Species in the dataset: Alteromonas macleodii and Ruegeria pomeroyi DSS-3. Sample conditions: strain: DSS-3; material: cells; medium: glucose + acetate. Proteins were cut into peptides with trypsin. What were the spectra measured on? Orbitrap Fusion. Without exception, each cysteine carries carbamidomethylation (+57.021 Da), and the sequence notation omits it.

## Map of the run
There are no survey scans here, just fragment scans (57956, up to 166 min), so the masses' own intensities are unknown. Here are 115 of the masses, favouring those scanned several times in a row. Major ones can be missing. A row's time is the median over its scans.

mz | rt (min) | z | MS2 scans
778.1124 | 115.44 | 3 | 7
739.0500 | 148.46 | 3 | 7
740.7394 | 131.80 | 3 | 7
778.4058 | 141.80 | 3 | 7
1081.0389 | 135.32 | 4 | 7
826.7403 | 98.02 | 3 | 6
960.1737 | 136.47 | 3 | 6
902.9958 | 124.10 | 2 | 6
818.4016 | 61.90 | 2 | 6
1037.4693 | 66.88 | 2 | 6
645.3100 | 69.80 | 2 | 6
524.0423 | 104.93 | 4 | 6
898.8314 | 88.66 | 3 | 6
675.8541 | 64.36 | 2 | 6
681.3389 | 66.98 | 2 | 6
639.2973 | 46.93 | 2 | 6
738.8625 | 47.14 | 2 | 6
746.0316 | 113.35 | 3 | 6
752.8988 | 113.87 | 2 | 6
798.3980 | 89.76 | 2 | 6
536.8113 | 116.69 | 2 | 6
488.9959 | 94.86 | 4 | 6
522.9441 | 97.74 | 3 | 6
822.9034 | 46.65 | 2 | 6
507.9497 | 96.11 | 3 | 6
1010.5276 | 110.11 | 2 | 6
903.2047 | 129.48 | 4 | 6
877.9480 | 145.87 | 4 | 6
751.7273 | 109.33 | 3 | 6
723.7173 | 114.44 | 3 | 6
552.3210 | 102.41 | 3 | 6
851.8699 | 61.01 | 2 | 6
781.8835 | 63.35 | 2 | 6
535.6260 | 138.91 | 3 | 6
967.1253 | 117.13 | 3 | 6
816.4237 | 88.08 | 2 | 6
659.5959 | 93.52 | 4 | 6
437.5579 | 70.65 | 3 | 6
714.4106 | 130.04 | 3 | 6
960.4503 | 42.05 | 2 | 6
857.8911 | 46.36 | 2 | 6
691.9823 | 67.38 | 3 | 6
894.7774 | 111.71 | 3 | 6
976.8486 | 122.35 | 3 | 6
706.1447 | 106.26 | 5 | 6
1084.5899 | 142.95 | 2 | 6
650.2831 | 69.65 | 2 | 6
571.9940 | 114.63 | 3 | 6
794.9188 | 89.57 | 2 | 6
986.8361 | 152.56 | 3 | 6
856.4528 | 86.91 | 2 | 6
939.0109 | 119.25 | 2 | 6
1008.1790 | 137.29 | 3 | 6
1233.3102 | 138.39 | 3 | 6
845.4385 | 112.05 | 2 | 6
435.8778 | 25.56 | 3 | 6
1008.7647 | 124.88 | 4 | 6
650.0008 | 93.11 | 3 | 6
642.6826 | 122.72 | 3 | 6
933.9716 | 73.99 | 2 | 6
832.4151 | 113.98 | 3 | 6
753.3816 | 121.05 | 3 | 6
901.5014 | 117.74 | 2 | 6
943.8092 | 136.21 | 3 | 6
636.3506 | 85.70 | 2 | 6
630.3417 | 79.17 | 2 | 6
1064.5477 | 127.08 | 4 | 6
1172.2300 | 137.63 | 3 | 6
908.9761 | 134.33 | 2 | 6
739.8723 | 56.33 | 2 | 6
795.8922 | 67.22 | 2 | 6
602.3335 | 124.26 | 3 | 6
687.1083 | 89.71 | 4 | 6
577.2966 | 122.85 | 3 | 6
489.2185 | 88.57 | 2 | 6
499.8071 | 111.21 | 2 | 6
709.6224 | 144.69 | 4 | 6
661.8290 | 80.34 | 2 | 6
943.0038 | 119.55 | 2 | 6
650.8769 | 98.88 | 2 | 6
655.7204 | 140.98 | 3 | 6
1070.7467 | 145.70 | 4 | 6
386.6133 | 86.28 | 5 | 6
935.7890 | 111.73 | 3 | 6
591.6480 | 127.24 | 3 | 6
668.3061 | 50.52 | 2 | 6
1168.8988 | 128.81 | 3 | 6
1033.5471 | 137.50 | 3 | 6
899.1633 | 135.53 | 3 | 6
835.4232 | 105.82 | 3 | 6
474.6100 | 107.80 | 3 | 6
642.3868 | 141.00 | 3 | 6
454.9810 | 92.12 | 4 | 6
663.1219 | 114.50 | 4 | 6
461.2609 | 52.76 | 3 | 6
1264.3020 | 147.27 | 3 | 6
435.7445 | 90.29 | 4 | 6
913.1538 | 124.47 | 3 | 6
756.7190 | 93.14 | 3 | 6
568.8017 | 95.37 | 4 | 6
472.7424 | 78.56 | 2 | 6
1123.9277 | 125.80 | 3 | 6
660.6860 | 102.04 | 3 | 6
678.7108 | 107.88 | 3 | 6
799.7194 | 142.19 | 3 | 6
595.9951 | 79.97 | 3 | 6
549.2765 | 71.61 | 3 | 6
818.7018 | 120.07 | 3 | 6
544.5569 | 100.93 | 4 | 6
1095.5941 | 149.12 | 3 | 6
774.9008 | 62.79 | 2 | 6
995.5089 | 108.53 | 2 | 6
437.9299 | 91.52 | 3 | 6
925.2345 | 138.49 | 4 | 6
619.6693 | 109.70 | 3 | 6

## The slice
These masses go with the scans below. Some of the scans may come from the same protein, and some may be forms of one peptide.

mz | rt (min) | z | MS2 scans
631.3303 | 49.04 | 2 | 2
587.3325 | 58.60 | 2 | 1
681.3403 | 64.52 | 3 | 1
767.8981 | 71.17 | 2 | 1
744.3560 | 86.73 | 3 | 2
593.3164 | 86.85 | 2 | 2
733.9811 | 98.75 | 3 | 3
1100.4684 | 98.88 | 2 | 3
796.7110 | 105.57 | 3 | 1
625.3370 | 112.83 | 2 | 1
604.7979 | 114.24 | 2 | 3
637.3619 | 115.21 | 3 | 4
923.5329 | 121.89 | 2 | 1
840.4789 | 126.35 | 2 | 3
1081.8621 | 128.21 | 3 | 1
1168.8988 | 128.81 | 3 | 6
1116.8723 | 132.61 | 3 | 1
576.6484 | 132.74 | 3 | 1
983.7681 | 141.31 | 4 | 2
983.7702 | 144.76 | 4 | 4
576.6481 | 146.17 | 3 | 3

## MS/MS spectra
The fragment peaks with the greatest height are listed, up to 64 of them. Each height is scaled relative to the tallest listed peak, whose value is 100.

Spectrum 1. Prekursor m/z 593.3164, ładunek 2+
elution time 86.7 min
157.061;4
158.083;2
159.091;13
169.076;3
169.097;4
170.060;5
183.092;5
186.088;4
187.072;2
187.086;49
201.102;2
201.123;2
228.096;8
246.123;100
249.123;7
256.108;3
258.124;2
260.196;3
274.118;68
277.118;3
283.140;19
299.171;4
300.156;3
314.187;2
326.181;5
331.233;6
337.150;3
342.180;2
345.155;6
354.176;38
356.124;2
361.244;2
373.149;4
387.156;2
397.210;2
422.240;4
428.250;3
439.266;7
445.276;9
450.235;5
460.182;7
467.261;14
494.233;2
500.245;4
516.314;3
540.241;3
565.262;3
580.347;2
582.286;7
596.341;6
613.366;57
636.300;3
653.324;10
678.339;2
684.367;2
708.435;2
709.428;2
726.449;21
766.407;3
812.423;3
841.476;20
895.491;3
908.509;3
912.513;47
Ions assigned: 260.196 (y2 +IK), 331.233 (y3 +A), 445.276 (y4 +N), 516.314 (y5 +A), 613.366 (y6 +P), 726.449 (y7 +L), 841.476 (y8 +D), 912.513 (y9 +A), 274.118 (b2 +SW), 345.155 (b3 +A), 460.182 (b4 +D), 428.250 (y4-NH3), 596.341 (y6-NH3), 709.428 (y7-NH3), 895.491 (y9-NH3), 256.108 (b2-H2O), 246.123 (a2), 169.097 (internal PA), 186.088 (internal AN), 187.072 (internal AD), 258.124 (internal WA), 283.140 (internal PAN), 299.171 (internal NAI), 300.156 (internal ADL), 354.176 (internal PANA), 373.149 (internal WAD), 397.210 (internal ADLP), 467.261 (internal PANAI), 159.091 (imm. W)
Top hit: SWADLPANAIK
Confidence in the match: 99%
Source protein: Adenylosuccinate synthetase (purA, Q5LTU4)

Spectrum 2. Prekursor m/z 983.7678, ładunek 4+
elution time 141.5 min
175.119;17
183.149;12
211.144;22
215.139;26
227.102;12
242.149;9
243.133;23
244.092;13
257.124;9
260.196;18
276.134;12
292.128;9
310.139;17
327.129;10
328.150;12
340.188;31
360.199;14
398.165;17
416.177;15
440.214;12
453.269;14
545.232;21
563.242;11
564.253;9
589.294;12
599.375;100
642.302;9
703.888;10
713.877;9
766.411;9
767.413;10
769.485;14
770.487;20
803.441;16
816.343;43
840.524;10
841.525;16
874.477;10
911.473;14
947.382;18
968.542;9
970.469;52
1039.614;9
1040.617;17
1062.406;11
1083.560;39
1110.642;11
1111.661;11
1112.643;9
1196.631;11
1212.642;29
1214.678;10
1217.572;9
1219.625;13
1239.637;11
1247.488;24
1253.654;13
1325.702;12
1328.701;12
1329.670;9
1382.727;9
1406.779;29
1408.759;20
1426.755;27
Ions assigned: 175.119 (y1 +R), 589.294 (y5), 970.469 (y8 +PFH), 1196.631 (y10 +IL), 1406.779 (y12 +PL), 703.888 (y12++), 911.473 (y16++), 1253.654 (y22++), 243.133 (b2 +EI), 1083.560 (b10), 1325.702 (b12 +EI), 1426.755 (b13 +T), 713.877 (b13++), 1408.759 (b13-H2O), 215.139 (a2), 310.139 (internal TPE-H2O), 328.150 (internal TPE), 416.177 (internal AENT)
Top hit: EIATIRDQGVEITPETLMIAENTPLILPFHGELDR
Confidence in the match: 90%
Source protein: Adenylosuccinate synthetase (purA, Q5LTU4)
Likely interfering peptide: ASETGTIADMDALIEALGQDMPEDDGQR (3+, m/z 983.77): 360.199 (y3), 816.343 (y7), 947.382 (y8), 1062.406 (y9), 1247.488 (y11)

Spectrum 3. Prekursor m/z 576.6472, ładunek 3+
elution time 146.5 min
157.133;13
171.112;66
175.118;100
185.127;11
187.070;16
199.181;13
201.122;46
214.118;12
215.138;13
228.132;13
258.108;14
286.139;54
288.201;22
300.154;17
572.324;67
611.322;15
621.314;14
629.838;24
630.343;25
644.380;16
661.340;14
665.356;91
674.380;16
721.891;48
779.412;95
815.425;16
Ions assigned: 175.118 (y1 +R), 572.324 (y10++), 629.838 (y11++ +D), 665.356 (y12++ +A), 721.891 (y13++ +L), 779.412 (y14++ +D), 171.112 (b2 +VA), 286.139 (b3 +D), 157.133 (internal LA-CO), 185.127 (internal LA), 187.070 (internal AD), 215.138 (internal TL), 258.108 (internal ADA), 300.154 (internal ADL), 630.343 (y11++ 13C)
Top hit: VADLADAATLELRVDR
Confidence in the match: 90%
Source protein: Adenylosuccinate synthetase (purA, Q5LTU4)

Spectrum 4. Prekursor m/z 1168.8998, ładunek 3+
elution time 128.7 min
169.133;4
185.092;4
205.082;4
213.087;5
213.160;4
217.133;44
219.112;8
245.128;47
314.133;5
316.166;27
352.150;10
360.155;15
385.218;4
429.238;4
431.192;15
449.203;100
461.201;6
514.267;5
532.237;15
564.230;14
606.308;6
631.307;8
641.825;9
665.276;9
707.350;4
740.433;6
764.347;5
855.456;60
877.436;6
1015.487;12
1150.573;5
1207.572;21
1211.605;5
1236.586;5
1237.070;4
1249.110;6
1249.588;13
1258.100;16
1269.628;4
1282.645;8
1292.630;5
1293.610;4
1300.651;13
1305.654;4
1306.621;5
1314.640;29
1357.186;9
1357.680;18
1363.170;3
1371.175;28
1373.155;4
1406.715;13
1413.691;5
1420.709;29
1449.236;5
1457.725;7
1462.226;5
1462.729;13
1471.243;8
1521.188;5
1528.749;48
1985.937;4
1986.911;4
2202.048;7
Ions assigned: 205.082 (y2 +AD), 352.150 (y3 +F), 449.203 (y4 +P), 564.230 (y5 +D), 665.276 (y6 +T), 764.347 (y7 +V), 877.436 (y8 +L), 385.218 (b3 +RVE), 514.267 (b4 +E), 740.433 (b6 +LI), 855.456 (b7 +D), 1015.487 (b8 +C), 1211.605 (b10 +PV), 606.308 (b10++), 1282.645 (b11 +A), 641.825 (b11++), 1413.691 (b12 +M), 707.350 (b12++), 1207.572 (b21++), 1258.100 (b22++ +T), 1314.640 (b23++ +I), 1371.175 (b24++ +L), 1420.709 (b25++ +V), 1471.243 (b26++ +T), 1528.749 (b27++ +D), 431.192 (y4-H2O), 1249.588 (b22-NH3++), 1462.226 (b26-H2O++), 1462.729 (b26-NH3++), 185.092 (internal SP), 213.087 (internal DP), 213.160 (internal LV), 217.133 (internal PF-CO), 219.112 (internal FA), 245.128 (internal PF), 314.133 (internal SPE), 316.166 (internal PFA), 360.155 (internal DPF), 461.201 (internal TDPF)
Top hit: RVEELIDCPVAMVSTSPEREDTILVTDPFAD
Confidence in the match: 99%
Source protein: Adenylosuccinate synthetase (purA, Q5LTU4)

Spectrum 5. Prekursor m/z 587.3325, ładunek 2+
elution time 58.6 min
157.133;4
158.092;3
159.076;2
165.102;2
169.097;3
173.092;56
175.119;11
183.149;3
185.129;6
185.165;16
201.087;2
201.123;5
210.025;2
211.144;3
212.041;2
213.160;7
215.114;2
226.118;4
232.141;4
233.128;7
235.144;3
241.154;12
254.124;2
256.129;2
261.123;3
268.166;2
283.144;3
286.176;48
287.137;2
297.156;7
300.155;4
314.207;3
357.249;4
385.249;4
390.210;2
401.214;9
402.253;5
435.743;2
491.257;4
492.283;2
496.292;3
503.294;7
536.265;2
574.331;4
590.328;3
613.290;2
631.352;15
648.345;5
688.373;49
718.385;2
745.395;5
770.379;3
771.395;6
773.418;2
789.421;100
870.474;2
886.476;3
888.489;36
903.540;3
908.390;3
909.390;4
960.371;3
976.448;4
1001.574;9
Ions assigned: 175.119 (y1 +R), 232.141 (y2 +G), 503.294 (y5 +TGI), 574.331 (y6 +A), 631.352 (y7 +G), 688.373 (y8 +G), 789.421 (y9 +T), 888.489 (y10 +V), 1001.574 (y11 +L), 173.092 (b2 +TA), 286.176 (b3 +L), 385.249 (b4 +V), 158.092 (y1-NH3), 215.114 (y2-NH3), 870.474 (y10-H2O), 435.743 (y10-H2O++), 492.283 (y11-H2O++), 268.166 (b3-H2O), 357.249 (a4), 157.133 (internal AL-CO), 159.076 (internal TG), 185.129 (internal AL), 185.165 (internal LV-CO), 201.123 (internal VT), 213.160 (internal LV), 287.137 (internal TGGA), 314.207 (internal LVT)
Top hit: TALVTGGATGIGR
Confidence in the match: 99%
Source protein: Oxidoreductase, short chain dehydrogenase/reductase family (SPO1966, Q5LS04)

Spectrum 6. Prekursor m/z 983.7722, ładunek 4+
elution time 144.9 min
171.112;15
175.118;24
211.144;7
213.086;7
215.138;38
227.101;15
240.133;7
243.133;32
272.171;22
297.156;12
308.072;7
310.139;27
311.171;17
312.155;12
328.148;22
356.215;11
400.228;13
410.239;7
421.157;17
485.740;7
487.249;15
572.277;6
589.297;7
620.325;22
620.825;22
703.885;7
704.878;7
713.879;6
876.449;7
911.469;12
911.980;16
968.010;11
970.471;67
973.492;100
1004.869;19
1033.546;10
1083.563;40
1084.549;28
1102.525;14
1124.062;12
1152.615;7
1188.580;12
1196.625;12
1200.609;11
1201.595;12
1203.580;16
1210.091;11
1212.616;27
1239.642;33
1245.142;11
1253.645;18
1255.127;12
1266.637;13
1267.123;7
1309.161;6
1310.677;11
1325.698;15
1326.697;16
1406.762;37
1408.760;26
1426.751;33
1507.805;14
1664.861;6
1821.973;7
The same precursor as scan 2, but 3 min later. The peaks in common include that scan's y1, y5, y8, y10, y12, y12++, y16++ and y22++.
Ions assigned: 175.118 (y1 +R), 589.297 (y5), 970.471 (y8 +PFH), 485.740 (y8++), 1196.625 (y10 +IL), 1406.762 (y12 +PL), 703.885 (y12++), 1507.805 (y13 +T), 1821.973 (y16 +AEN), 911.469 (y16++), 968.010 (y17++ +I), 1033.546 (y18++ +M), 1253.645 (y22++), 243.133 (b2 +EI), 1083.563 (b10), 1212.616 (b11 +E), 1325.698 (b12 +I), 1426.751 (b13 +T), 713.879 (b13++), 572.277 (y5-NH3), 1245.142 (y22-NH3++), 1408.760 (b13-H2O), 704.878 (b13-H2O++), 1255.127 (b23-NH3++), 215.138 (a2), 211.144 (internal PL), 227.101 (internal PE), 310.139 (internal TPE-H2O), 328.148 (internal TPE), 1326.697 (b12 13C)
Top hit: EIATIRDQGVEITPETLMIAENTPLILPFHGELDR
Confidence in the match: 90%
Source protein: Adenylosuccinate synthetase (purA, Q5LTU4)

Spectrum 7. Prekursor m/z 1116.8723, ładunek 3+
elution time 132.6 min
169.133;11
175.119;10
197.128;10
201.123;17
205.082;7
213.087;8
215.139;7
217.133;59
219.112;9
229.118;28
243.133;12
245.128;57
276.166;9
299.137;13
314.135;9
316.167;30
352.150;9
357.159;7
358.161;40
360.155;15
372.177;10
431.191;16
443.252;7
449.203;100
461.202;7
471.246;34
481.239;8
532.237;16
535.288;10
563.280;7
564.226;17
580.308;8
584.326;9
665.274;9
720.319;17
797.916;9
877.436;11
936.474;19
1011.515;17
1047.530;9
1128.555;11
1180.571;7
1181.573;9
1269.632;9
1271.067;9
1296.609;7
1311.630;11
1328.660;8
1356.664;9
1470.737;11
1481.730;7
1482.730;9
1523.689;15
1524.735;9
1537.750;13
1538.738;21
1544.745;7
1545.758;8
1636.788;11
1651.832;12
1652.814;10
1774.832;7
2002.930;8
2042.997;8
Relative to scan 4, this peptide measures about 156.08 Da lighter. Recurring here: that scan's y2, y3, y4, y5, y6 and y8.
Ions assigned: 205.082 (y2 +AD), 352.150 (y3 +F), 449.203 (y4 +P), 564.226 (y5 +D), 665.274 (y6 +T), 877.436 (y8 +LV), 229.118 (b2 +VE), 358.161 (b3 +E), 471.246 (b4 +L), 584.326 (b5 +I), 1356.664 (b12), 1544.745 (b14 +ST), 431.191 (y4-H2O), 201.123 (a2), 443.252 (a4), 1328.660 (a12), 314.135 (internal SPE), 316.167 (internal PFA), 357.159 (internal CPV), 360.155 (internal DPF), 372.177 (internal EEL), 461.202 (internal TDPF), 1545.758 (b14 13C)
Top hit: VEELIDCPVAMVSTSPEREDTILVTDPFAD
Confidence in the match: 90%
Source protein: Adenylosuccinate synthetase (purA, Q5LTU4)

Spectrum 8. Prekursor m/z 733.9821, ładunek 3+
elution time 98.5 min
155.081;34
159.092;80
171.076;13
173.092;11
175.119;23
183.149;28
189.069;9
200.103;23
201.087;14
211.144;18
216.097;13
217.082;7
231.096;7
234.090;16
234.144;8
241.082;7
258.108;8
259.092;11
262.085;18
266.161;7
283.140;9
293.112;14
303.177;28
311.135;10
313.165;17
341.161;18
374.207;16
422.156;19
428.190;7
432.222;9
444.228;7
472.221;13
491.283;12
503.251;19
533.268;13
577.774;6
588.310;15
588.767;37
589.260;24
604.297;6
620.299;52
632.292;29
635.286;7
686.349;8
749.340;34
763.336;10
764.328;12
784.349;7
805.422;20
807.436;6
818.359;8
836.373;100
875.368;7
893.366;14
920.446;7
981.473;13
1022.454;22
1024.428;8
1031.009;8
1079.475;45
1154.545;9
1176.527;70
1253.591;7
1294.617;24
Ions assigned: 175.119 (y1 +R), 303.177 (y3 +GA), 432.222 (y4 +E), 533.268 (y5 +T), 620.299 (y6 +S), 749.340 (y7 +E), 836.373 (y8 +S), 1022.454 (y9 +W), 1079.475 (y10 +G), 1176.527 (y11 +P), 588.767 (y11++), 262.085 (b2 +CT), 472.221 (b4 +PI), 635.286 (b5 +Y), 764.328 (b6 +E), 893.366 (b7 +E), 818.359 (y8-H2O), 234.090 (a2), 444.228 (a4), 155.081 (internal PG), 183.149 (internal PI-CO), 211.144 (internal PI), 217.082 (internal SE), 231.096 (internal TE), 241.082 (internal EE-H2O), 258.108 (internal EGA), 259.092 (internal EE), 293.112 (internal YE), 341.161 (internal PGW), 374.207 (internal PIY), 422.156 (internal YEE), 428.190 (internal PGWS), 503.251 (internal PIYE), 632.292 (internal PIYEE), 763.336 (internal PIYEEM), 159.092 (imm. W)
Top hit: CTPIYEEMPGWSESTEGAR
Confidence in the match: 99%
Source protein: Adenylosuccinate synthetase (purA, Q5LTU4)

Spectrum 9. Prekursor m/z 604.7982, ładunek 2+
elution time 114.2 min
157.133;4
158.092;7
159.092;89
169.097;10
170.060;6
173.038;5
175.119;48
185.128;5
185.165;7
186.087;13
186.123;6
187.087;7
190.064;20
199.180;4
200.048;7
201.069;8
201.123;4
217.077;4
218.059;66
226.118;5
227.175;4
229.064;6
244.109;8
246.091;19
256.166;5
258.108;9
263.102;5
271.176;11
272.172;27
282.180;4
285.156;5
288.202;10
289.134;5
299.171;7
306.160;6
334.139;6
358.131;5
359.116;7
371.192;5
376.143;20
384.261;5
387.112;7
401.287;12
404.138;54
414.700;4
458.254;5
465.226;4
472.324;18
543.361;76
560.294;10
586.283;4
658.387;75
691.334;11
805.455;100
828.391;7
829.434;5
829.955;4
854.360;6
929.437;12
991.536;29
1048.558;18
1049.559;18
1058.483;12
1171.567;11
Ions assigned: 175.119 (y1 +R), 288.202 (y2 +L), 401.287 (y3 +L), 472.324 (y4 +A), 543.361 (y5 +A), 658.387 (y6 +D), 805.455 (y7 +F), 991.536 (y8 +W), 1048.558 (y9 +G), 218.059 (b2 +CG), 404.138 (b3 +W), 158.092 (y1-NH3), 271.176 (y2-NH3), 384.261 (y3-NH3), 200.048 (b2-H2O), 190.064 (a2), 376.143 (a3), 157.133 (internal AL-CO), 185.128 (internal AL), 199.180 (internal LL-CO), 227.175 (internal LL), 244.109 (internal GW), 256.166 (internal AAL), 258.108 (internal DAA), 263.102 (internal FD), 334.139 (internal FDA), 371.192 (internal DAAL), 159.092 (imm. W), 1049.559 (y9 13C)
Top hit: CGWFDAALLR
Confidence in the match: 99%
Source protein: Adenylosuccinate synthetase (purA, Q5LTU4)
Likely interfering peptide: MNVGQILETHMGWAAR (3+, m/z 605.30): 246.091 (b2), 560.294 (y5), 691.334 (y6), 828.391 (y7), 929.437 (y8), 1058.483 (y9), 1171.567 (y10)

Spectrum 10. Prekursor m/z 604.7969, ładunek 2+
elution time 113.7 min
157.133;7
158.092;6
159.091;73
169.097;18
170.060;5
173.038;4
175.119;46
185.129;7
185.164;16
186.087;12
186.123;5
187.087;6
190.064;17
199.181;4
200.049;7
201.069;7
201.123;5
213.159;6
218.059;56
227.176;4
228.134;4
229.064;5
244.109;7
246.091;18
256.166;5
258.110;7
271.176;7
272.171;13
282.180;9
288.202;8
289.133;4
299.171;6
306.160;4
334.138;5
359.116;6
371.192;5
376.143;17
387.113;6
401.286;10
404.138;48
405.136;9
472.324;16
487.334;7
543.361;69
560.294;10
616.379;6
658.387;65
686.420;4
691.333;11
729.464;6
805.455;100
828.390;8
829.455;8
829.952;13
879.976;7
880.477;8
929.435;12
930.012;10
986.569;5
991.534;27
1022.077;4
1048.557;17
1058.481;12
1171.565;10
Same precursor as scan 9. The peaks in common include scan 9's y2, y3, y4, y5, y6, y7, y8 and y9.
Ions assigned: 175.119 (y1 +R), 288.202 (y2 +L), 401.286 (y3 +L), 472.324 (y4 +A), 543.361 (y5 +A), 658.387 (y6 +D), 805.455 (y7 +F), 991.534 (y8 +W), 1048.557 (y9 +G), 218.059 (b2 +CG), 404.138 (b3 +W), 158.092 (y1-NH3), 271.176 (y2-NH3), 200.049 (b2-H2O), 190.064 (a2), 376.143 (a3), 157.133 (internal AL-CO), 185.129 (internal AL), 199.181 (internal LL-CO), 227.176 (internal LL), 244.109 (internal GW), 256.166 (internal AAL), 258.110 (internal DAA), 334.138 (internal FDA), 371.192 (internal DAAL), 159.091 (imm. W)
Top hit: CGWFDAALLR
Confidence in the match: 99%
Source protein: Adenylosuccinate synthetase (purA, Q5LTU4)
Likely interfering peptide: MNVGQILETHMGWAAR (3+, m/z 605.30): 246.091 (b2), 560.294 (y5), 691.333 (y6), 828.390 (y7), 929.435 (y8), 1058.481 (y9), 1171.565 (y10)

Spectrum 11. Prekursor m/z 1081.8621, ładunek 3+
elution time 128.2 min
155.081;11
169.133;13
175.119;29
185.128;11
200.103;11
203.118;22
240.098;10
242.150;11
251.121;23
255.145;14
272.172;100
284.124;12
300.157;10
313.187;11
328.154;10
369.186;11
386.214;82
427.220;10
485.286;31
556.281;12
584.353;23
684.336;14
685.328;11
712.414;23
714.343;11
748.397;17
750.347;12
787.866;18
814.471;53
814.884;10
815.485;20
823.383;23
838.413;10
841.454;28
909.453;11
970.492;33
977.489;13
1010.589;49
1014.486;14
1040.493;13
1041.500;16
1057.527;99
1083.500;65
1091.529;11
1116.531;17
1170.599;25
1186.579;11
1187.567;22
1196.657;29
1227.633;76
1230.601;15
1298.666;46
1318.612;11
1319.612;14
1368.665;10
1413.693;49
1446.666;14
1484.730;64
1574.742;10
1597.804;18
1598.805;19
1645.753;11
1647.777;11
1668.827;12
Ions assigned: none made
Top hit: no peptide assigned
Seems to contain ions of: FMGPGAAYAHIAMQQAIADAGLSEEQVVNPR (3+, m/z 1081.53): 175.119 (y1), 272.172 (y2), 386.214 (y3), 485.286 (y4), 584.353 (y5), 712.414 (y6), 841.454 (y7), 970.492 (y8), 1057.527 (y9), 1116.531 (b11), 1187.567 (b12), 1227.633 (y11), 1298.666 (y12), 1318.612 (b13), 1413.693 (y13), 1446.666 (b14), 1484.730 (y14), 1645.753 (b16)

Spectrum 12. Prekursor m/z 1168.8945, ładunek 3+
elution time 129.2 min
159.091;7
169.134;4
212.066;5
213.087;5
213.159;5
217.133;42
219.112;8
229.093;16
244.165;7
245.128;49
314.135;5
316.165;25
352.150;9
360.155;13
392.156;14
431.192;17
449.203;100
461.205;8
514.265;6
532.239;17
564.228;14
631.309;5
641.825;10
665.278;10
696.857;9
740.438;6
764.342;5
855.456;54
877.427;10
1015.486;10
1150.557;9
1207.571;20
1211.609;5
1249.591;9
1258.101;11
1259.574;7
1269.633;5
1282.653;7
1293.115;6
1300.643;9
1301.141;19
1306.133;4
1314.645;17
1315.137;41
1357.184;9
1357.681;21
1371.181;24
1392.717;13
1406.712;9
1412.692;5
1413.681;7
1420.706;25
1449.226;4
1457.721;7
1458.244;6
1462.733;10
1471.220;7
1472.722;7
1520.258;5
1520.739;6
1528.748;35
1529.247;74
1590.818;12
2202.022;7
Same precursor as scan 4. Recurring here: that scan's b26++, b27++, y3, y4, y5, y6, y7 and y8.
Ions assigned: 352.150 (y3 +FAD), 449.203 (y4 +P), 564.228 (y5 +D), 665.278 (y6 +T), 764.342 (y7 +V), 877.427 (y8 +L), 514.265 (b4), 740.438 (b6 +LI), 855.456 (b7 +D), 1015.486 (b8 +C), 1211.609 (b10 +PV), 1282.653 (b11 +A), 641.825 (b11++), 1413.681 (b12 +M), 1207.571 (b21++), 1258.101 (b22++ +T), 1314.645 (b23++ +I), 1371.181 (b24++ +L), 1420.706 (b25++ +V), 1471.220 (b26++ +T), 1528.748 (b27++ +D), 431.192 (y4-H2O), 1249.591 (b22-NH3++), 1306.133 (b23-NH3++), 1462.733 (b26-NH3++), 1520.258 (b27-NH3++), 213.087 (internal DP), 213.159 (internal LV), 217.133 (internal PF-CO), 219.112 (internal FA), 245.128 (internal PF), 314.135 (internal SPE), 316.165 (internal PFA), 360.155 (internal DPF), 461.205 (internal TDPF), 1315.137 (b23++ 13C), 1529.247 (b27++ 13C)
Top hit: RVEELIDCPVAMVSTSPEREDTILVTDPFAD
Confidence in the match: 99%
Source protein: Adenylosuccinate synthetase (purA, Q5LTU4)

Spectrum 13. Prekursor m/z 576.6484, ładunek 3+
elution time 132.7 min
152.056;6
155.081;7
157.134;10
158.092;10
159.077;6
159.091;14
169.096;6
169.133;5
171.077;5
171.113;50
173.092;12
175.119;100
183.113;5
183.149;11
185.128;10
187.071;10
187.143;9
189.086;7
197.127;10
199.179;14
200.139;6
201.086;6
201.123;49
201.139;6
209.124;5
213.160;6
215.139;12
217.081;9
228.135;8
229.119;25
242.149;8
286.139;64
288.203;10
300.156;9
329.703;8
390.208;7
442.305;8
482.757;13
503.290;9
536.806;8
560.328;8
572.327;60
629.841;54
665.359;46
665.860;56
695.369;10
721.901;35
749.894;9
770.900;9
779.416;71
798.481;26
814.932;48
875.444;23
The same precursor as scan 3, but 14 min earlier. Shared peaks include that scan's b2, b3, y1, y10++, y11++, y12++, y13++ and y14++.
Ions assigned: 175.119 (y1 +R), 329.703 (y5++), 536.806 (y9++), 572.327 (y10++ +A), 629.841 (y11++ +D), 665.359 (y12++ +A), 721.901 (y13++ +L), 779.416 (y14++ +D), 814.932 (y15++ +A), 171.113 (b2 +VA), 286.139 (b3 +D), 158.092 (y1-NH3), 770.900 (y14-NH3++), 155.081 (internal AT-H2O), 157.134 (internal LA-CO), 159.077 (internal AD-CO), 173.092 (internal AT), 185.128 (internal LA), 187.071 (internal AD), 187.143 (internal TL-CO), 197.127 (internal TL-H2O), 201.123 (internal DL-CO), 215.139 (internal TL), 229.119 (internal DL), 300.156 (internal ADL), 665.860 (y12++ 13C)
Top hit: VADLADAATLELRVDR
Confidence in the match: 99%
Source protein: Adenylosuccinate synthetase (purA, Q5LTU4)

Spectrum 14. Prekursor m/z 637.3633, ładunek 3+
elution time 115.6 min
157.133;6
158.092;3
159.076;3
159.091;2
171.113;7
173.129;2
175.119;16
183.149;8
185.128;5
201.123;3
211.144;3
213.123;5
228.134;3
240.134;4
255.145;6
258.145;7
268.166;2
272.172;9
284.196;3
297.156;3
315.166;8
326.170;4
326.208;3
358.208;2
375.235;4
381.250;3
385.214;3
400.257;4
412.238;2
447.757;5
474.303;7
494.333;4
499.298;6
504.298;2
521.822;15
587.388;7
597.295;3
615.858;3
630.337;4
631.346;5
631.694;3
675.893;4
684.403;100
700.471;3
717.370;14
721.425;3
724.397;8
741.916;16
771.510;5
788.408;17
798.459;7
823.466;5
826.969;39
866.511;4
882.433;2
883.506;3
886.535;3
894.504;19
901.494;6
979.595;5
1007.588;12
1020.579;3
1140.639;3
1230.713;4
Ions assigned: 175.119 (y1 +R), 375.235 (y3 +SL), 474.303 (y4 +V), 587.388 (y5 +L), 700.471 (y6 +L), 771.510 (y7 +A), 886.535 (y8 +D), 521.822 (y9++ +R), 684.403 (y12++ +PID), 741.916 (y13++ +D), 798.459 (y14++ +L), 826.969 (y15++ +G), 883.506 (y16++ +L), 258.145 (b3 +SGL), 315.166 (b4 +G), 158.092 (y1-NH3), 358.208 (y3-NH3), 1140.639 (y10-NH3), 675.893 (y12-NH3++), 240.134 (b3-H2O), 297.156 (b4-H2O), 597.295 (b12-NH3++), 157.133 (internal AL-CO), 171.113 (internal GL), 173.129 (internal SL-CO), 183.149 (internal PI-CO), 185.128 (internal AL), 201.123 (internal SL), 211.144 (internal PI), 228.134 (internal GLG), 284.196 (internal LGL), 326.170 (internal LDP)
Top hit: SGLGLDPIDRDALLVSLR
Confidence in the match: 99%
Source protein: Adenylosuccinate synthetase (purA, Q5LTU4)
Likely interfering peptide: VLRPEEVALLASMNIPR (3+, m/z 636.70): 272.172 (y2), 499.298 (y4), 630.337 (y5), 717.370 (y6), 724.397 (b6), 788.408 (y7), 823.466 (b7), 894.504 (b8), 901.494 (y8), 1007.588 (b9)

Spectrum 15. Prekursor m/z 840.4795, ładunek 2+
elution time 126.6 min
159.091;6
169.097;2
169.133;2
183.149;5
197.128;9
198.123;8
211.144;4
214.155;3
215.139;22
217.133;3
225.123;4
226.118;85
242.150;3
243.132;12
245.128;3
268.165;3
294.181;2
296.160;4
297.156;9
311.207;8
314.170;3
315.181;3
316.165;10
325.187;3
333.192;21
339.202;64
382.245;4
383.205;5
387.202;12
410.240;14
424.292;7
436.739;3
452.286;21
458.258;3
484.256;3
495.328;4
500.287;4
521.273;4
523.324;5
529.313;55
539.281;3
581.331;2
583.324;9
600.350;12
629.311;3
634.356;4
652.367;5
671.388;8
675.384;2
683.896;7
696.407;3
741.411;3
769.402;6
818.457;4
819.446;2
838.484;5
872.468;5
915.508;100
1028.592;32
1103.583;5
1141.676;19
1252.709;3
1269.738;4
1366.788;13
Ions assigned: 333.192 (y2 +WK), 529.313 (y4 +PV), 600.350 (y5 +A), 671.388 (y6 +A), 818.457 (y7 +F), 915.508 (y8 +P), 458.258 (y8++), 1028.592 (y9 +L), 1141.676 (y10 +I), 1269.738 (y11 +Q), 1366.788 (y12 +P), 683.896 (y12++), 243.132 (b2 +EI), 314.170 (b3 +A), 539.281 (b5 +PQ), 652.367 (b6 +I), 315.181 (y2-H2O), 316.165 (y2-NH3), 583.324 (y5-NH3), 1252.709 (y11-NH3), 675.384 (y12-NH3++), 225.123 (b2-H2O), 296.160 (b3-H2O), 521.273 (b5-H2O), 634.356 (b6-H2O), 215.139 (a2), 169.097 (internal AP), 169.133 (internal PV-CO), 183.149 (internal LP-CO), 197.128 (internal PV), 198.123 (internal PQ-CO), 211.144 (internal LP), 214.155 (internal QI-CO), 217.133 (internal PF-CO), 226.118 (internal PQ), 242.150 (internal QI), 245.128 (internal PF), 268.165 (internal APV), 297.156 (internal APQ), 339.202 (internal PQI), 383.205 (internal PVW), 387.202 (internal PFAA), 410.240 (internal IAPQ), 452.286 (internal PQIL), 484.256 (internal PFAAP), 696.407 (internal PQILPF), 159.091 (imm. W)
Top hit: EIAPQILPFAAPVWK
Confidence in the match: 99%
Source protein: Adenylosuccinate synthetase (purA, Q5LTU4)

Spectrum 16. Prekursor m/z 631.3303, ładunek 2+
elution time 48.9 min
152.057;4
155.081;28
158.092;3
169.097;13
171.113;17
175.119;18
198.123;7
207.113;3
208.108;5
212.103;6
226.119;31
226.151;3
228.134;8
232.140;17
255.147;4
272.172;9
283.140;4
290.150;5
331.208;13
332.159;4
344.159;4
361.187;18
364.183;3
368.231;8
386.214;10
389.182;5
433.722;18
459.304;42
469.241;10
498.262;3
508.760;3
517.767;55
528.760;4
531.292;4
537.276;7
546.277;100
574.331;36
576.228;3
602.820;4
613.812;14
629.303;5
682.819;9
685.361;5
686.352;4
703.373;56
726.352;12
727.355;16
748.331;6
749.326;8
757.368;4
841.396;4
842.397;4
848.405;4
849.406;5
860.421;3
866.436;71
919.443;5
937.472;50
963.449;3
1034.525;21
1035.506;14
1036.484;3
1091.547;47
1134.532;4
Ions assigned: 175.119 (y1 +R), 232.140 (y2 +G), 331.208 (y3 +V), 459.304 (y4 +K), 574.331 (y5 +D), 703.373 (y6 +E), 866.436 (y7 +Y), 433.722 (y7++), 937.472 (y8 +A), 469.241 (y8++), 1034.525 (y9 +P), 517.767 (y9++), 1091.547 (y10 +G), 546.277 (y10++), 602.820 (y11++ +I), 171.113 (b2 +GI), 228.134 (b3 +G), 158.092 (y1-NH3), 685.361 (y6-H2O), 686.352 (y6-NH3), 849.406 (y7-NH3), 508.760 (y9-H2O++), 537.276 (y10-H2O++), 155.081 (internal GP), 169.097 (internal PA), 226.119 (internal GPA), 332.159 (internal PAY), 389.182 (internal GPAY), 576.228 (internal PAYED)
Top hit: GIGPAYEDKVGR
Confidence in the match: 99%
Source protein: Adenylosuccinate synthetase (purA, Q5LTU4)

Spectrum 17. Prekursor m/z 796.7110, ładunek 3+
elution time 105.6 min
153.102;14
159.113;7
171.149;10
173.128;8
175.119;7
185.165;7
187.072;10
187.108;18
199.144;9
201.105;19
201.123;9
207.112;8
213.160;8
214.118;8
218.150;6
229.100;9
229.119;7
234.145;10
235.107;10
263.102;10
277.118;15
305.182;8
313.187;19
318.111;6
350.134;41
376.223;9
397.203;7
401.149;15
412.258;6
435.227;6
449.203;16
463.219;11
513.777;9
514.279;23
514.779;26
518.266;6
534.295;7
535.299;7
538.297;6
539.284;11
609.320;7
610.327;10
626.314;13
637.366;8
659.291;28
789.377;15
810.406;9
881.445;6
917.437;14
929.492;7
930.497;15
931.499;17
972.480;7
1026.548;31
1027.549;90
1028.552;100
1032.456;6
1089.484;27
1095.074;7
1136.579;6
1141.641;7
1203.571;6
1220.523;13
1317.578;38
Ions assigned: 234.145 (y2 +SK), 305.182 (y3 +A), 376.223 (y4 +A), 539.284 (y5 +Y), 626.314 (y6 +S), 789.377 (y7 +Y), 917.437 (y9 +GA), 1032.456 (y10 +D), 1089.484 (y11 +G), 1220.523 (y12 +M), 1317.578 (y13 +P), 659.291 (y13++), 199.144 (b2 +VV), 313.187 (b3 +N), 412.258 (b4 +V), 972.480 (b10), 538.297 (b6-H2O), 637.366 (b7-H2O), 171.149 (a2), 318.111 (internal MGE), 401.149 (internal PMGD)
Top hit: VVNVGSVMGEVPMGDGAYSYAASK
Confidence in the match: 99%
Source protein: Oxidoreductase, short chain dehydrogenase/reductase family (SPO1966, Q5LS04)

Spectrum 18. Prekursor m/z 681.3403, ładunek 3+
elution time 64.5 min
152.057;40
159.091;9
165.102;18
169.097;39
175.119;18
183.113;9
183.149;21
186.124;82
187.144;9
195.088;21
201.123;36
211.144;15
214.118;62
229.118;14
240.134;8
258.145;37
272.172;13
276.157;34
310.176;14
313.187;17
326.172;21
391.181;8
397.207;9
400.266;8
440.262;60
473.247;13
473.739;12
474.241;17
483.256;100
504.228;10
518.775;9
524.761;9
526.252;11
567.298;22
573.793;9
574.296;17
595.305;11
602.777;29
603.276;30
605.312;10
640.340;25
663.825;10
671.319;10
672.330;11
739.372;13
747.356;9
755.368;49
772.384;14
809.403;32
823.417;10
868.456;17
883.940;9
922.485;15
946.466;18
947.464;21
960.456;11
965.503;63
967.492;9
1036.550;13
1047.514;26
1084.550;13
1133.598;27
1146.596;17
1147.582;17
Ions assigned: 310.176 (y2 +YK), 595.305 (y5 +GEV), 823.417 (y7 +ID), 922.485 (y8 +V), 883.940 (y17++), 504.228 (b10++)
Top hit: FQGGHNAGHTLVIDGEVYK
Confidence in the match: 90%
Source protein: Adenylosuccinate synthetase (purA, Q5LTU4)
Likely interfering peptide: NVVTHGFTLDEK (2+, m/z 680.35): 214.118 (b2), 313.187 (b3), 391.181 (y3), 605.312 (y5), 809.403 (y7), 946.466 (y8), 1047.514 (y9)

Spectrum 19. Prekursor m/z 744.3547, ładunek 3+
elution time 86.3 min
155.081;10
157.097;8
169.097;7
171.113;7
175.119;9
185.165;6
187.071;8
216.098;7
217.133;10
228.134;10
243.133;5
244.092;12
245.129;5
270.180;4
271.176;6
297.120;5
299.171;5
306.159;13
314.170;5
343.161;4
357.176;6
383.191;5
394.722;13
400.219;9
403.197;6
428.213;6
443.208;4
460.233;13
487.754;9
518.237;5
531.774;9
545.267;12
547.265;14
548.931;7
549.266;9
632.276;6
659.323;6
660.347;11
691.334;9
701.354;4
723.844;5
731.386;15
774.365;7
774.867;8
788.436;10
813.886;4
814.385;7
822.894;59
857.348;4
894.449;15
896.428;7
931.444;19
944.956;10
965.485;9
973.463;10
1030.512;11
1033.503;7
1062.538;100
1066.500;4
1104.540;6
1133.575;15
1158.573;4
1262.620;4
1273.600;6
Ions assigned: 175.119 (y1 +R), 788.436 (y7), 394.722 (y7++), 487.754 (y9++ +AD), 545.267 (y10++ +D), 659.323 (y12++ +LD), 723.844 (y13++ +E), 774.365 (y14++ +T), 822.894 (y15++ +P), 896.428 (y16++ +F), 944.956 (y17++ +P), 973.463 (y18++ +G), 1066.500 (y20++ +GE), 157.097 (b2 +VG), 343.161 (b4 +EG), 813.886 (y15-H2O++), 814.385 (y15-NH3++), 244.092 (internal GEG), 774.867 (y14++ 13C)
Top hit: VGEGPFPTELDDADGERLGTR
Confidence in the match: 99%
Source protein: Adenylosuccinate synthetase (purA, Q5LTU4)
Likely interfering peptide: SQDGAVWLNPDMR (2+, m/z 744.85): 216.098 (b2), 306.159 (y2), 518.237 (y4), 931.444 (y7), 1030.512 (y8), 1158.573 (y10), 1273.600 (y11)

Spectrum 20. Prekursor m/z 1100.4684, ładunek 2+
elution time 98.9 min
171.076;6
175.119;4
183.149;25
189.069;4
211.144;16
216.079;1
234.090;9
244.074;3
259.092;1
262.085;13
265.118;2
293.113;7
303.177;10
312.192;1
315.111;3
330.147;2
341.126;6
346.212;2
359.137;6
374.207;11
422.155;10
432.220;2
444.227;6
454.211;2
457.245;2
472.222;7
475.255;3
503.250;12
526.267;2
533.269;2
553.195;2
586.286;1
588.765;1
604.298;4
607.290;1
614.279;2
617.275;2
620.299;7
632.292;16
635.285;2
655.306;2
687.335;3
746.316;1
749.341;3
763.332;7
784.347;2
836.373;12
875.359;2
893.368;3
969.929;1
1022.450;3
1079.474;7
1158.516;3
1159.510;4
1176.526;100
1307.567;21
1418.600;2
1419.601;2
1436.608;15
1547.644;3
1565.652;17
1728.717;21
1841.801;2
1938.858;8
Same neutral mass as scan 8, at another charge and at about the same time. Recurring here: that scan's y5, y6, y7, y8, y9, y10, y11 and y11++.
Ions assigned: 175.119 (y1 +R), 303.177 (y3 +GA), 432.220 (y4 +E), 533.269 (y5 +T), 620.299 (y6 +S), 749.341 (y7 +E), 836.373 (y8 +S), 1022.450 (y9 +W), 1079.474 (y10 +G), 1176.526 (y11 +P), 588.765 (y11++), 1307.567 (y12 +M), 1436.608 (y13 +E), 1565.652 (y14 +E), 1728.717 (y15 +Y), 1841.801 (y16 +I), 1938.858 (y17 +P), 969.929 (y17++), 262.085 (b2 +CT), 359.137 (b3 +P), 472.222 (b4 +I), 635.285 (b5 +Y), 893.368 (b7 +EE), 1158.516 (y11-H2O), 1159.510 (y11-NH3), 1418.600 (y13-H2O), 1547.644 (y14-H2O), 244.074 (b2-H2O), 341.126 (b3-H2O), 454.211 (b4-H2O), 617.275 (b5-H2O), 746.316 (b6-H2O), 875.359 (b7-H2O), 234.090 (a2), 444.227 (a4), 607.290 (a5), 183.149 (internal PI-CO), 211.144 (internal PI), 259.092 (internal EE), 265.118 (internal YE-CO), 293.113 (internal YE), 312.192 (internal TPI), 374.207 (internal PIY), 422.155 (internal YEE), 475.255 (internal TPIY), 503.250 (internal PIYE), 553.195 (internal YEEM), 632.292 (internal PIYEE), 763.332 (internal PIYEEM), 1419.601 (y13-H2O 13C)
Top hit: CTPIYEEMPGWSESTEGAR
Confidence in the match: 99%
Source protein: Adenylosuccinate synthetase (purA, Q5LTU4)

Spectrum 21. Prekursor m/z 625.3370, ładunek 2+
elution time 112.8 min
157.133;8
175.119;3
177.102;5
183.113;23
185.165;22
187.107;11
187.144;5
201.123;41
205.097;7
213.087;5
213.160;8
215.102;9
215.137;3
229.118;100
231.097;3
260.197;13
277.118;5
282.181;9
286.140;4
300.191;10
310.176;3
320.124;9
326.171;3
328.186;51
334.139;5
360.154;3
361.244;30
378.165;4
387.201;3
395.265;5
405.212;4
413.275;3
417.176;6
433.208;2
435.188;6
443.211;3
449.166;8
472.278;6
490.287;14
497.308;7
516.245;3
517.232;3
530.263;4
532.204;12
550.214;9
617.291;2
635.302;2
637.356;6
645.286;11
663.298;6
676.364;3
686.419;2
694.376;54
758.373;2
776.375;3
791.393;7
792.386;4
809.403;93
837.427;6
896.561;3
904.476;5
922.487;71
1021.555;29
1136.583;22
Ions assigned: 260.197 (y2 +LK), 361.244 (y3 +T), 490.287 (y4 +E), 637.356 (y5 +F), 694.376 (y6 +G), 809.403 (y7 +D), 922.487 (y8 +L), 1021.555 (y9 +V), 1136.583 (y10 +D), 229.118 (b2 +LD), 328.186 (b3 +V), 472.278 (y4-H2O), 676.364 (y6-H2O), 791.393 (y7-H2O), 904.476 (y8-H2O), 310.176 (b3-H2O), 201.123 (a2), 300.191 (a3), 177.102 (internal GF-CO), 185.165 (internal VL-CO), 187.107 (internal DV-CO), 187.144 (internal TL-CO), 205.097 (internal GF), 213.087 (internal ET-H2O), 213.160 (internal VL), 215.102 (internal DV), 215.137 (internal TL), 231.097 (internal ET), 277.118 (internal FE), 286.140 (internal LDG), 320.124 (internal DGF), 334.139 (internal GFE), 360.154 (internal FET-H2O), 378.165 (internal FET), 433.208 (internal LDGF), 435.188 (internal GFET), 443.211 (internal DVLD), 449.166 (internal DGFE)
Top hit: LDVLDGFETLK
Confidence in the match: 99%
Source protein: Adenylosuccinate synthetase (purA, Q5LTU4)

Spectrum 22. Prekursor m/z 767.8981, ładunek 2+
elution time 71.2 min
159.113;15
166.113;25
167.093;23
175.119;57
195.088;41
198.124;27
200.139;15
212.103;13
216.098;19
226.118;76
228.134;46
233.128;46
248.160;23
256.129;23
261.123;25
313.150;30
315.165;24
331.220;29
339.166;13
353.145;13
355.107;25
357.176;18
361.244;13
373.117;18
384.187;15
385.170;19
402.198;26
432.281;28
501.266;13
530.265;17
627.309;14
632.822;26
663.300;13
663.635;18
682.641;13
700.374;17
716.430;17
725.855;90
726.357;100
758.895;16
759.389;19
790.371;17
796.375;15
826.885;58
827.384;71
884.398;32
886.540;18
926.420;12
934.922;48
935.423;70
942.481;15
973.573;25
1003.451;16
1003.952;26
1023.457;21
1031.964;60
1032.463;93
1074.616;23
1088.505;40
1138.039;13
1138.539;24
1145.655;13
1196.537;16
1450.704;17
Ions assigned: 248.160 (y2 +TK), 361.244 (y3 +L), 432.281 (y4 +A), 716.430 (y7 +NGI), 886.540 (y9 +GI), 973.573 (y10 +S), 1074.616 (y11 +T), 1145.655 (y12 +A), 212.103 (b2-H2O), 373.117 (b3-NH3), 758.895 (precursor-H2O++), 759.389 (precursor-NH3++)
Top hit: QTCATSGINGIALTK
Confidence in the match: 90%
Source protein: Adenylosuccinate synthetase (purA, Q5LTU4)

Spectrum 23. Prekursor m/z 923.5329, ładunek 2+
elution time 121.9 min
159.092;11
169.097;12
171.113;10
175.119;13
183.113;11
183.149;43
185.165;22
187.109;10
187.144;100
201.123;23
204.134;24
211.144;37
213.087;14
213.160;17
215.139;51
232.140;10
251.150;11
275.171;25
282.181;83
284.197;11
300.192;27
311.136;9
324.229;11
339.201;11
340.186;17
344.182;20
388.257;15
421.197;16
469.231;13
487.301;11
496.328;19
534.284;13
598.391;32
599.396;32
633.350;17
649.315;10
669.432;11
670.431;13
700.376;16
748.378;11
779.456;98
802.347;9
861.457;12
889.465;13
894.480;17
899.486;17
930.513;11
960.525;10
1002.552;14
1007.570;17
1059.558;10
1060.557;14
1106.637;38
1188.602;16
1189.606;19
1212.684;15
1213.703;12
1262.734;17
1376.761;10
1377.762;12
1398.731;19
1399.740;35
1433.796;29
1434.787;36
Ions assigned: 496.328 (y4), 779.456 (y6 +PW), 894.480 (y7 +D), 1007.570 (y8 +L), 1106.637 (y9 +V), 1262.734 (y11 +GV), 1376.761 (y12 +N), 1433.796 (y13 +G), 201.123 (b2 +LS), 300.192 (b3 +V), 183.113 (b2-H2O), 282.181 (b3-H2O), 421.197 (internal PWH), 534.284 (internal PWHL), 633.350 (internal PWHLV), 159.092 (imm. W), 1377.762 (y12 13C), 1434.787 (y13 13C)
Top hit: LSVIGNGVVLDPWHLVK
Confidence in the match: 99%
Source protein: Adenylosuccinate synthetase (purA, Q5LTU4)

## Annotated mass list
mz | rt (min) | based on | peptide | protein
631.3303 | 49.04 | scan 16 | GIGPAYEDKVGR | purA
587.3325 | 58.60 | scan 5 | TALVTGGATGIGR | Oxidoreductase, short chain dehydrogenase/reductase family (Q5LS04)
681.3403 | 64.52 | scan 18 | FQGGHNAGHTLVIDGEVYK | purA
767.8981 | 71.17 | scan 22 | QTCATSGINGIALTK | purA
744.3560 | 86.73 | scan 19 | VGEGPFPTELDDADGERLGTR | purA
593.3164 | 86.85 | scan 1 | SWADLPANAIK | purA
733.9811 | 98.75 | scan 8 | CTPIYEEMPGWSESTEGAR | purA
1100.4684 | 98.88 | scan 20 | CTPIYEEMPGWSESTEGAR | purA
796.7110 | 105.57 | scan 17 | VVNVGSVMGEVPMGDGAYSYAASK | Oxidoreductase, short chain dehydrogenase/reductase family (Q5LS04)
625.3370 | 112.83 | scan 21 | LDVLDGFETLK | purA
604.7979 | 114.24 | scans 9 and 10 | CGWFDAALLR | purA
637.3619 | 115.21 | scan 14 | SGLGLDPIDRDALLVSLR | purA
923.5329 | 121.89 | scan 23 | LSVIGNGVVLDPWHLVK | purA
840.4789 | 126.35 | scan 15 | EIAPQILPFAAPVWK | purA
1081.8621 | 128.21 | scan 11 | no label | -
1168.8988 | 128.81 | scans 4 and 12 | RVEELIDCPVAMVSTSPEREDTILVTDPFAD | purA
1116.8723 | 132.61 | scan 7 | VEELIDCPVAMVSTSPEREDTILVTDPFAD | purA
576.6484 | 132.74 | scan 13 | VADLADAATLELRVDR | purA
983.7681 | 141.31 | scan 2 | EIATIRDQGVEITPETLMIAENTPLILPFHGELDR | purA
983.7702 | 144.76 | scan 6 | EIATIRDQGVEITPETLMIAENTPLILPFHGELDR | purA
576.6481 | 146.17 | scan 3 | VADLADAATLELRVDR | purA

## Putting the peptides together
- Scans 1, 2, 3, 4, 6, 7, 8, 9, 10, 12, 13, 14, 15, 16, 18, 19, 20, 21, 22 and 23: 15 peptides of Adenylosuccinate synthetase (purA, Q5LTU4). These scans cover residues 33-51, 65-116, 133-144, 149-164, 174-206, 273-293, 307-342, 367-396 and 400-430 of its 430 residues.
- Scans 5 and 17: 2 peptides of Oxidoreductase, short chain dehydrogenase/reductase family (SPO1966, Q5LS04). These scans cover residues 13-25 and 148-171 of its 272 residues.